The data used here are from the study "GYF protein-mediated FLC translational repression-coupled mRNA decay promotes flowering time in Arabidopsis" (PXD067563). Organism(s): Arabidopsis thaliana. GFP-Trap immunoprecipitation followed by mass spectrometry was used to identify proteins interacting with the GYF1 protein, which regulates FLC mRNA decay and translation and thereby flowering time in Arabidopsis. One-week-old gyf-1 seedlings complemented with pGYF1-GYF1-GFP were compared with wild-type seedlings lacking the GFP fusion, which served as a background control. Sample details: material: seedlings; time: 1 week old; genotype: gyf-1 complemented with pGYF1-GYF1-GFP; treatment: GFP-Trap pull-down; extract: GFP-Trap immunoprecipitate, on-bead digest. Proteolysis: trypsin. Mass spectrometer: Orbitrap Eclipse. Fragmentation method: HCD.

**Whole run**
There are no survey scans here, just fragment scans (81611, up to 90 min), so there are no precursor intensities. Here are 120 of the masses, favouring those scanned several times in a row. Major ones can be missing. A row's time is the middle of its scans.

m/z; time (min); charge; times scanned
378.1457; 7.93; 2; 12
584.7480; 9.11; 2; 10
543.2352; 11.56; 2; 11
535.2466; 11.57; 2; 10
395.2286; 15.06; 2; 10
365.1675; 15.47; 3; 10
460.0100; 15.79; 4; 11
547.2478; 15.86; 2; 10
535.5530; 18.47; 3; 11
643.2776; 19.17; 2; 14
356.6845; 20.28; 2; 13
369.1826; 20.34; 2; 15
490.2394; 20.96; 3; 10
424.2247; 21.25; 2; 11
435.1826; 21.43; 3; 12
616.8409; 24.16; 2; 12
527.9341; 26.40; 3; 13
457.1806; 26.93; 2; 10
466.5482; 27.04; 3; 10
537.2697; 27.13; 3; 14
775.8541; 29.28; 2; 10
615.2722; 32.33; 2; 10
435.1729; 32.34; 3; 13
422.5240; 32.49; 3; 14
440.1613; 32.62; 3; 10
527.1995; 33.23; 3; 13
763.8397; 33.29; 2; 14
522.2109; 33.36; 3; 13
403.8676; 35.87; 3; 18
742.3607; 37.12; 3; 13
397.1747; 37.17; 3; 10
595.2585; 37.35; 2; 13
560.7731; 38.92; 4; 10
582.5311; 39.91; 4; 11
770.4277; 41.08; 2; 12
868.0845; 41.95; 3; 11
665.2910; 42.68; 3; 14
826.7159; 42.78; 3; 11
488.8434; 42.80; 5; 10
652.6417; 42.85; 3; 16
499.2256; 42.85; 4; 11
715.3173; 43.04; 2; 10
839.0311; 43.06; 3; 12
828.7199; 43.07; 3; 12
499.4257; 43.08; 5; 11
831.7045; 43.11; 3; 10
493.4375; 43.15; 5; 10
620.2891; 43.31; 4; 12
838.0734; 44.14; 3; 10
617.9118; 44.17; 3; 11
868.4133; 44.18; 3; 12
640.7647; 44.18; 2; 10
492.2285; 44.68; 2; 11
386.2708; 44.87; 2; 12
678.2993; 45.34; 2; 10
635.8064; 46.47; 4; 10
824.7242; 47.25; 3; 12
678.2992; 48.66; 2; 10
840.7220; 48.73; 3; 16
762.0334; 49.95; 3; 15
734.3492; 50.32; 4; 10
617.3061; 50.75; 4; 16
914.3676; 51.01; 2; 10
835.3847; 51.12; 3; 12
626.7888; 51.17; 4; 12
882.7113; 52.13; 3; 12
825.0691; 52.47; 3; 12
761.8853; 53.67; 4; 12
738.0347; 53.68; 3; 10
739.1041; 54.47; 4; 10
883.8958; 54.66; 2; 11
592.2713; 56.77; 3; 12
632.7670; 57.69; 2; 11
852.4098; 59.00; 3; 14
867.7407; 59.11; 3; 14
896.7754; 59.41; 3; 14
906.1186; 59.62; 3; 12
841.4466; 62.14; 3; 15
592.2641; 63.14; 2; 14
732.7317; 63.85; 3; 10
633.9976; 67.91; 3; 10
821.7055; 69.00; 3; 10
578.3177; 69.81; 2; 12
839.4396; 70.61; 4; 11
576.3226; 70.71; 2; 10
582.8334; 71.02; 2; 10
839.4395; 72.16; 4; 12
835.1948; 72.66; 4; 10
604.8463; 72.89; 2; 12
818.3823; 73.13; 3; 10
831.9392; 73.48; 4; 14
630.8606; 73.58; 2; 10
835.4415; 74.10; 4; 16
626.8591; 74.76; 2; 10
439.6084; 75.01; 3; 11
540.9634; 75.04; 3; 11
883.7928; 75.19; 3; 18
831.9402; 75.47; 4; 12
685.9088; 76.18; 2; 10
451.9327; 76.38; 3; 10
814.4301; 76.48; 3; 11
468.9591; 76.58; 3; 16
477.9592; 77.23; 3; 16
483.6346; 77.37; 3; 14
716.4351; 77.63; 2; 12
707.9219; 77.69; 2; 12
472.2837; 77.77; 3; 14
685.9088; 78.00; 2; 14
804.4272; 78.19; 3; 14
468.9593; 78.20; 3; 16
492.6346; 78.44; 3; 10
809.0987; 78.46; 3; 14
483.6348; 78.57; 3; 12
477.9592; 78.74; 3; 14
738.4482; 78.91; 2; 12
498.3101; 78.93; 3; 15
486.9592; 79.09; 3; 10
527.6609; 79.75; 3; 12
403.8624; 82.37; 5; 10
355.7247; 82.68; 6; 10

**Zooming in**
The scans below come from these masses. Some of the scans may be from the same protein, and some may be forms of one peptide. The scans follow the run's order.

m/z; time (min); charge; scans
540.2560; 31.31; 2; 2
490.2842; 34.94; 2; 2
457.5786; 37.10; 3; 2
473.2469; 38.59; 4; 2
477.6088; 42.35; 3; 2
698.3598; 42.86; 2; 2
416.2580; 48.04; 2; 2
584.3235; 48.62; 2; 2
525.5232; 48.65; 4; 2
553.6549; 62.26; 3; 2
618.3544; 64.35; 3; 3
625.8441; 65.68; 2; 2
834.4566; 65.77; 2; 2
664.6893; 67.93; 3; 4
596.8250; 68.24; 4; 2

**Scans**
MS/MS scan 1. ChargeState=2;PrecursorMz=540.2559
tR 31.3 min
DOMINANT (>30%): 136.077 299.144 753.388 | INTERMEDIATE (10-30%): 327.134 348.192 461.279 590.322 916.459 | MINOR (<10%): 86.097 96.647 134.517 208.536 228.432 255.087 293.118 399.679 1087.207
Proposed sequence: YYYEIGSGK
Reliability: 99%
Could also be: none close
From: Fe(3+)-Zn(2+) purple acid phosphatase 12 (PAP12, Q38924)
Ion assignments: 348.192 (y4) | 461.279 (y5) | 590.322 (y6) | 753.388 (y7) | 916.459 (y8) | 327.134 (b2) | 299.144 (a2) | 293.118 (int. YE) | 86.097 (immonium L/I) | 136.077 (immonium Y)

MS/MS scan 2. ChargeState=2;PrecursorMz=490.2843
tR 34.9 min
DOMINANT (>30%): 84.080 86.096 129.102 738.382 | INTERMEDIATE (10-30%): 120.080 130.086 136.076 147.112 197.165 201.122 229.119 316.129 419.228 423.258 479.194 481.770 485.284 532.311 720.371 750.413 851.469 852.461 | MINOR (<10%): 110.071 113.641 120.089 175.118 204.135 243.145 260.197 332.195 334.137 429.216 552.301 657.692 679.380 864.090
Proposed sequence: KIWEYIK
Reliability: 99%
Could also be: none close
From: hypothetical protein (At2g35605, A0A178VYP2)
Ion assignments: 147.112 (y1) | 260.197 (y2) | 423.258 (y3) | 552.301 (y4) | 738.382 (y5) | 851.469 (y6) | 720.371 (b5) | 129.102 (y1-H2O) | 130.086 (y1-NH3) | 481.770 (precursor-NH3 2+) | 429.216 (int. IWE) | 479.194 (int. WEY) | 84.080 (immonium K-NH3) | 86.096 (immonium L/I) | 136.076 (immonium Y)
Likely interfering peptide: LDAFLSQGK, 2+, precursor 489.77. Ions: 204.135 (y2) | 229.119 (b2) | 332.195 (y3) | 419.228 (y4) | 532.311 (y5) | 679.380 (y6) | 750.413 (y7)

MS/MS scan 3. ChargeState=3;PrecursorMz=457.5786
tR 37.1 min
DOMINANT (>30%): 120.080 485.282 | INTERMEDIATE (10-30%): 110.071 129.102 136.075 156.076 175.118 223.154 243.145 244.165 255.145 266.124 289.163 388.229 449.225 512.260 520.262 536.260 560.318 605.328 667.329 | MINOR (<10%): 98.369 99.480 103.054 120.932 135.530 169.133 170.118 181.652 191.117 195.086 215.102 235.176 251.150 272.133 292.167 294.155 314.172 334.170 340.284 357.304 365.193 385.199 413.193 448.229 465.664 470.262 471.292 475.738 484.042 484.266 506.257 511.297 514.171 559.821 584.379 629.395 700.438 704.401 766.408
Proposed sequence: YKVDVVFAGHVH
Reliability: 99%
Could also be: none close
From: Fe(3+)-Zn(2+) purple acid phosphatase 12 (PAP12, Q38924) (or a close relative)
Ion assignments: 156.076 (y1) | 255.145 (y2) | 449.225 (y4) | 520.262 (y5) | 667.329 (y6) | 334.170 (y6 2+) | 292.167 (b2) | 506.257 (b4) | 605.328 (b5) | 704.401 (b6) | 266.124 (int. AGH) | 294.155 (int. GHV) | 314.172 (int. VDV) | 365.193 (int. AGHV) | 413.193 (int. FAGH) | 110.071 (immonium H) | 120.080 (immonium F) | 136.075 (immonium Y)

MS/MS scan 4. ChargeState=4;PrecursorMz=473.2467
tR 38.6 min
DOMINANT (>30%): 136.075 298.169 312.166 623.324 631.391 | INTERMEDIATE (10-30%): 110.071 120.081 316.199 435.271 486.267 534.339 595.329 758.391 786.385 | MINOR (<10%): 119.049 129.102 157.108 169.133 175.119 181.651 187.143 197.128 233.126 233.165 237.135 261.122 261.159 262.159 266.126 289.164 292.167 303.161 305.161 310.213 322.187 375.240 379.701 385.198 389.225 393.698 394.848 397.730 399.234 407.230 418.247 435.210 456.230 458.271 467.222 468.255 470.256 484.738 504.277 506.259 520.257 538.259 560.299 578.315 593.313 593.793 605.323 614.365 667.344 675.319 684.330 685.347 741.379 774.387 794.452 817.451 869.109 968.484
Against scan 3, this peptide measures about 519.24 Da heavier. The peaks in common include scan 3's b2, b4 and b5. Moved by the same mass, divided by the ion's charge: scan 3's y1 to 675.319 (y5 here), y2 to 774.387 (y6 here), y4 to 968.484 (y8 here), y6 2+ to 593.793 (y10 2+ here).
Proposed sequence: YKVDVVFAGHVHAYER
Reliability: 99%
Could also be: none close
From: Fe(3+)-Zn(2+) purple acid phosphatase 12 (PAP12, Q38924) (or a close relative)
Ion assignments: 175.119 (y1) | 467.222 (y3) | 538.259 (y4) | 675.319 (y5) | 774.387 (y6) | 456.230 (y7 2+) | 968.484 (y8) | 484.738 (y8 2+) | 520.257 (y9 2+) | 593.793 (y10 2+) | 292.167 (b2) | 506.259 (b4) | 605.323 (b5) | 157.108 (y1-H2O) | 261.122 (y4-NH3 2+) | 741.379 (y13-H2O 2+) | 266.126 (int. AGH) | 110.071 (immonium H) | 120.081 (immonium F) | 136.075 (immonium Y)
Likely interfering peptide: RLESHYPVLFR, 3+, precursor 472.93. Ions: 322.187 (y2) | 399.234 (b3) | 435.271 (y3) | 486.267 (b4) | 534.339 (y4) | 623.324 (b5) | 631.391 (y5) | 786.385 (b6) | 794.452 (y6)

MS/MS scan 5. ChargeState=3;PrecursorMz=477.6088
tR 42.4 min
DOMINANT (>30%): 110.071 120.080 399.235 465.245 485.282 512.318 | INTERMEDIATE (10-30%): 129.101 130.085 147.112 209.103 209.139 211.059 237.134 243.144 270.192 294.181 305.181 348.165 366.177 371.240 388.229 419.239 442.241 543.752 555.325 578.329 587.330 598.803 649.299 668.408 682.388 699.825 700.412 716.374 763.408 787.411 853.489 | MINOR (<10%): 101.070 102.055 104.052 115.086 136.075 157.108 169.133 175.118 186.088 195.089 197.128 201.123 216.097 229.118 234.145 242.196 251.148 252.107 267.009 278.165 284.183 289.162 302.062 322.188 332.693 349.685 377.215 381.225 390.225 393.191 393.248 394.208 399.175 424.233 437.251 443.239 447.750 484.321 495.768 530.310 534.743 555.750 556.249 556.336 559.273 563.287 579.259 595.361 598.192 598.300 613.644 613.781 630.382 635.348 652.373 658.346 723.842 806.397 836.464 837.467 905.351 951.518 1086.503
Proposed sequence: HVEVLGQLLHASK
Reliability: 99%
Could also be: none close
From: F28K20.9 protein (F28K20.9, Q9SA09)
Ion assignments: 147.112 (y1) | 234.145 (y2) | 305.181 (y3) | 442.241 (y4) | 555.325 (y5) | 278.165 (y5 2+) | 668.408 (y6) | 853.489 (y8) | 237.134 (b2) | 366.177 (b3) | 465.245 (b4) | 578.329 (b5) | 635.348 (b6) | 763.408 (b7) | 129.101 (y1-H2O) | 130.085 (y1-NH3) | 424.233 (y4-H2O) | 390.225 (y7-NH3 2+) | 836.464 (y8-NH3) | 348.165 (b3-H2O) | 209.139 (a2) | 437.251 (a4) | 322.188 (int. LHA) | 101.070 (immonium Q) | 102.055 (immonium E) | 110.071 (immonium H)

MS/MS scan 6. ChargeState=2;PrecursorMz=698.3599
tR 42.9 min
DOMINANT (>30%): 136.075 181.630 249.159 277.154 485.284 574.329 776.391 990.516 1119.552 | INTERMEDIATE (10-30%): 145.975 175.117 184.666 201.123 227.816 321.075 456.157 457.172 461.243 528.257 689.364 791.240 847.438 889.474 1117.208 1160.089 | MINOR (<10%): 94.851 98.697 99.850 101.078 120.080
Proposed sequence: LYETLSDIQTGR
Reliability: 99%
Could also be: none close
From: Methionine aminotransferase BCAT4 (BCAT4, Q9LE06)
Ion assignments: 175.117 (y1) | 461.243 (y4) | 574.329 (y5) | 689.364 (y6) | 776.391 (y7) | 889.474 (y8) | 990.516 (y9) | 1119.552 (y10) | 277.154 (b2) | 249.159 (a2) | 201.123 (int. LS) | 136.075 (immonium Y)

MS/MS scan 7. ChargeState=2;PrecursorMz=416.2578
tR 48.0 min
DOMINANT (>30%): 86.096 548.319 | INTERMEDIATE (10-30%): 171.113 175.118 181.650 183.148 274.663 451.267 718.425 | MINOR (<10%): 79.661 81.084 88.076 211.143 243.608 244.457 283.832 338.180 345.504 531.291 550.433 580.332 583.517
Proposed sequence: LGLPLYR
Reliability: 99%
Could also be: none close
From: Polyamine oxidase 2 (PAO2, Q9SKX5) (or a close relative)
Ion assignments: 175.118 (y1) | 338.180 (y2) | 451.267 (y3) | 548.319 (y4) | 274.663 (y4 2+) | 718.425 (y6) | 171.113 (b2) | 531.291 (y4-NH3) | 183.148 (int. LP-CO) | 211.143 (int. LP) | 86.096 (immonium L/I)

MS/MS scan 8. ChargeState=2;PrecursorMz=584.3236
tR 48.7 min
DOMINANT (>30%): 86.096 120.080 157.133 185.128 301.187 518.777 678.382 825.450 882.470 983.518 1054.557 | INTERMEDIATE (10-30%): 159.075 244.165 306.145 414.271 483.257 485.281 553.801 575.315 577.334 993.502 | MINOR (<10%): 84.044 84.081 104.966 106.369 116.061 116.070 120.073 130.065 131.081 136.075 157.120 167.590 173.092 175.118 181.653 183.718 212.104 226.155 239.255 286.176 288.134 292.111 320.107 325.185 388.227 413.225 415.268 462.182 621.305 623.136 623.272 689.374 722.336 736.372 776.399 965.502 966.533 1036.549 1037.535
Proposed sequence: LATGFTYLGPK
Reliability: 99%
Could also be: none close
From: ATP phosphoribosyltransferase 1, chloroplastic (HISN1A, Q9S762)
Ion assignments: 244.165 (y2) | 301.187 (y3) | 414.271 (y4) | 577.334 (y5) | 678.382 (y6) | 825.450 (y7) | 413.225 (y7 2+) | 882.470 (y8) | 983.518 (y9) | 1054.557 (y10) | 185.128 (b2) | 286.176 (b3) | 226.155 (y2-H2O) | 965.502 (y9-H2O) | 483.257 (y9-H2O 2+) | 1036.549 (y10-H2O) | 1037.535 (y10-NH3) | 518.777 (y10-H2O 2+) | 325.185 (b4-H2O) | 736.372 (b7-H2O) | 157.133 (a2) | 575.315 (precursor-H2O 2+) | 131.081 (int. TG-CO) | 159.075 (int. TG) | 173.092 (int. AT) | 288.134 (int. TGF-H2O) | 306.145 (int. TGF) | 84.081 (immonium K-NH3) | 86.096 (immonium L/I) | 120.080 (immonium F) | 136.075 (immonium Y)

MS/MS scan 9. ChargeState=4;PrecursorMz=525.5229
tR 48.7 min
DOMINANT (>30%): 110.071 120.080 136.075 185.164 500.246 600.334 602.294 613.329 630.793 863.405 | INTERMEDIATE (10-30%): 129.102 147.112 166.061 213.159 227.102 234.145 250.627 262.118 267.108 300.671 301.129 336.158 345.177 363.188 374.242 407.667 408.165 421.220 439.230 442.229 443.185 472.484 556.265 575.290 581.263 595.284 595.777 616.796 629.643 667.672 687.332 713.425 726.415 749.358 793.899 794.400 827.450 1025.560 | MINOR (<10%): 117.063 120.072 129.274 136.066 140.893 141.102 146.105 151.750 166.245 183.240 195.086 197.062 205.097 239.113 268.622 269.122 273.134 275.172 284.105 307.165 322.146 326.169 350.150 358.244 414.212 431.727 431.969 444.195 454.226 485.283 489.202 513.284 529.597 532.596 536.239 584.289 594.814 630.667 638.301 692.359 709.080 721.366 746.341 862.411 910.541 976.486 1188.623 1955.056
Proposed sequence: VLYHGFGHYDALLLHESK
Reliability: 99%
Could also be: none close
From: OVARIAN TUMOR DOMAIN-containing deubiquitinating enzyme 4 (OTU4, Q8LBZ4)
Ion assignments: 147.112 (y1) | 234.145 (y2) | 363.188 (y3) | 500.246 (y4) | 250.627 (y4 2+) | 613.329 (y5) | 307.165 (y5 2+) | 726.415 (y6) | 910.541 (y8) | 1025.560 (y9) | 1188.623 (y10) | 594.814 (y10 2+) | 793.899 (y14 2+) | 529.597 (y14 3+) | 575.290 (y15 3+) | 629.643 (y16 3+) | 472.484 (y16 4+) | 213.159 (b2) | 513.284 (b4) | 630.793 (b11 2+) | 687.332 (b12 2+) | 129.102 (y1-H2O) | 345.177 (y3-H2O) | 185.164 (a2) | 485.283 (a4) | 195.086 (int. HG) | 205.097 (int. GF) | 262.118 (int. GFG) | 267.108 (int. HE) | 273.134 (int. YH-CO) | 301.129 (int. YH) | 414.212 (int. LYH) | 110.071 (immonium H) | 120.080 (immonium F) | 136.075 (immonium Y) | 794.400 (y14 2+ iso1)
Likely interfering peptide: HTTVYFNLPEVQK, 3+, precursor 525.94. Ions: 239.113 (b2) | 275.172 (y2) | 374.242 (y3) | 439.230 (b4) | 600.334 (y5) | 602.294 (b5) | 749.358 (b6) | 863.405 (b7) | 976.486 (b8)

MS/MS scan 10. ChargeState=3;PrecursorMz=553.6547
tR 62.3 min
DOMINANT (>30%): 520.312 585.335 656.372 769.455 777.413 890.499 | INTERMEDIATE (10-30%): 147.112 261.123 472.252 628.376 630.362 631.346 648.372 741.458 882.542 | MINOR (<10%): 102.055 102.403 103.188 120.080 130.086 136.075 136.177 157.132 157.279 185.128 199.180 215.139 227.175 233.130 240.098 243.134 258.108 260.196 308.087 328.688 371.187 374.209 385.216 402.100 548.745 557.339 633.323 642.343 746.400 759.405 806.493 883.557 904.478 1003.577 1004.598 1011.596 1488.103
Proposed sequence: RLDSLALLEQPYIK
Reliability: 99%
Could also be: none close
From: Polyprotein of EF-Ts, chloroplastic (PETs, Q9SZD6)
Ion assignments: 147.112 (y1) | 260.196 (y2) | 520.312 (y4) | 648.372 (y5) | 777.413 (y6) | 890.499 (y7) | 1003.577 (y8) | 385.216 (b3) | 472.252 (b4) | 585.335 (b5) | 656.372 (b6) | 328.688 (b6 2+) | 769.455 (b7) | 882.542 (b8) | 130.086 (y1-NH3) | 631.346 (y5-NH3) | 759.405 (y6-H2O) | 557.339 (a5) | 628.376 (a6) | 741.458 (a7) | 157.132 (int. LA-CO) | 185.128 (int. LA) | 199.180 (int. LL-CO) | 215.139 (int. LE-CO) | 227.175 (int. LL) | 233.130 (int. PY-CO) | 240.098 (int. EQ-H2O) | 243.134 (int. LE) | 258.108 (int. EQ) | 261.123 (int. PY) | 374.209 (int. PYI) | 102.055 (immonium E) | 136.075 (immonium Y)

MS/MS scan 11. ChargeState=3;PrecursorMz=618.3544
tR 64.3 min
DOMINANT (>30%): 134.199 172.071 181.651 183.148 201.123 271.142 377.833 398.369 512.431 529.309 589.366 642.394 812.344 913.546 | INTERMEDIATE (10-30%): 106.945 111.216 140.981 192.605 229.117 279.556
Proposed sequence: GNVVSTPTIAGTILPGVTR
Reliability: 90%
Could also be: none close
From: Methionine aminotransferase BCAT4 (BCAT4, Q9LE06)
Ion assignments: 529.309 (y5) | 642.394 (y6) | 913.546 (y9) | 172.071 (b2) | 271.142 (b3)

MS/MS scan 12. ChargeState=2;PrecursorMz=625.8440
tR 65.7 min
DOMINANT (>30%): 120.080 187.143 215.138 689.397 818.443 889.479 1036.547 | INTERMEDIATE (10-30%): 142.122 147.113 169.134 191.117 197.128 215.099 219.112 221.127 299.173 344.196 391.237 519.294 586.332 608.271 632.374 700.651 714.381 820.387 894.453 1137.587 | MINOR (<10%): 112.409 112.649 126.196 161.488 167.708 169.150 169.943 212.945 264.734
Proposed sequence: LTFAEGIQMLK
Reliability: 99%
Could also be: none close
From: Aspartate--tRNA ligase 1, cytoplasmic (At4g26870, Q8H104)
Ion assignments: 147.113 (y1) | 391.237 (y3) | 519.294 (y4) | 632.374 (y5) | 689.397 (y6) | 818.443 (y7) | 889.479 (y8) | 1036.547 (y9) | 1137.587 (y10) | 215.138 (b2) | 197.128 (b2-H2O) | 344.196 (b3-H2O) | 714.381 (b7-H2O) | 187.143 (a2) | 191.117 (int. FA-CO) | 219.112 (int. FA) | 299.173 (int. GIQ) | 120.080 (immonium F)

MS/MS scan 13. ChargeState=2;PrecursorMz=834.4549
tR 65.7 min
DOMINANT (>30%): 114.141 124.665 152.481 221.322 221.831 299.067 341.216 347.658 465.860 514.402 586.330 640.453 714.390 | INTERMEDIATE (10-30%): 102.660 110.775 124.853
Proposed sequence: unassigned

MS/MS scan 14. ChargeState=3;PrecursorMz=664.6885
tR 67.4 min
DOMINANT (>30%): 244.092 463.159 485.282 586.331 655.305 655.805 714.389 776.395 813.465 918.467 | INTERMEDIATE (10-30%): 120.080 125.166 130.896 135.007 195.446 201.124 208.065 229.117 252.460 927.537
Proposed sequence: none found

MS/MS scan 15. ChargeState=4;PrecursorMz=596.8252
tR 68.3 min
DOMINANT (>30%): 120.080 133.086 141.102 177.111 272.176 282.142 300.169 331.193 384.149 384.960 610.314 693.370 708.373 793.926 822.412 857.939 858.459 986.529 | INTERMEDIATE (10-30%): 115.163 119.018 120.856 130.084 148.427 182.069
Proposed sequence: IWIGTVEGLPVHFIEPQHPSK
Reliability: 90%
Could also be: none close
From: Probable starch synthase 4, chloroplastic/amyloplastic (SS4, Q0WVX5)
Ion assignments: 331.193 (y3) | 693.370 (y6) | 822.412 (y7) | 610.314 (y10 2+) | 708.373 (y12 2+) | 857.939 (y15 2+) | 986.529 (y18 2+) | 300.169 (b2) | 130.084 (y1-NH3) | 272.176 (a2) | 120.080 (immonium F)

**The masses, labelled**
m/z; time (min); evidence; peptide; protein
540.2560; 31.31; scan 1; YYYEIGSGK; PAP12
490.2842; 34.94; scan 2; KIWEYIK; hypothetical protein (A0A178VYP2)
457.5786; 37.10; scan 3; YKVDVVFAGHVH; PAP12 (or a close relative)
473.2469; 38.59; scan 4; YKVDVVFAGHVHAYER; PAP12 (or a close relative)
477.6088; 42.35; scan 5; HVEVLGQLLHASK; F28K20.9
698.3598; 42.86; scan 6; LYETLSDIQTGR; BCAT4
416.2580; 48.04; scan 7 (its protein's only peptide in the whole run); LGLPLYR; PAO2 (or a close relative) (rests on one peptide)
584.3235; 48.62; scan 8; LATGFTYLGPK; HISN1A
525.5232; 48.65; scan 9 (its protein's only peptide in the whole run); VLYHGFGHYDALLLHESK; OTU4 (rests on one peptide)
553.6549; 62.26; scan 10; RLDSLALLEQPYIK; PETs
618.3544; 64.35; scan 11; GNVVSTPTIAGTILPGVTR; BCAT4
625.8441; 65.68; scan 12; LTFAEGIQMLK; At4g26870
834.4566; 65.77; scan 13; unknown; -
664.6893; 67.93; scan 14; unknown; -
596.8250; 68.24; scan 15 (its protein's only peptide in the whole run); IWIGTVEGLPVHFIEPQHPSK; SS4 (rests on one peptide)

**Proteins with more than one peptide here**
- Scans 1, 3 and 4: 3 peptides of Fe(3+)-Zn(2+) purple acid phosphatase 12 (PAP12, Q38924). These scans cover residues 134-142 and 347-362 of its 469 residues. 2 of the peptides could also come from a close relative.
- Scans 6 and 11: 2 peptides of Methionine aminotransferase BCAT4 (BCAT4, Q9LE06). These scans cover residues 245-263 and 328-339 of its 354 residues.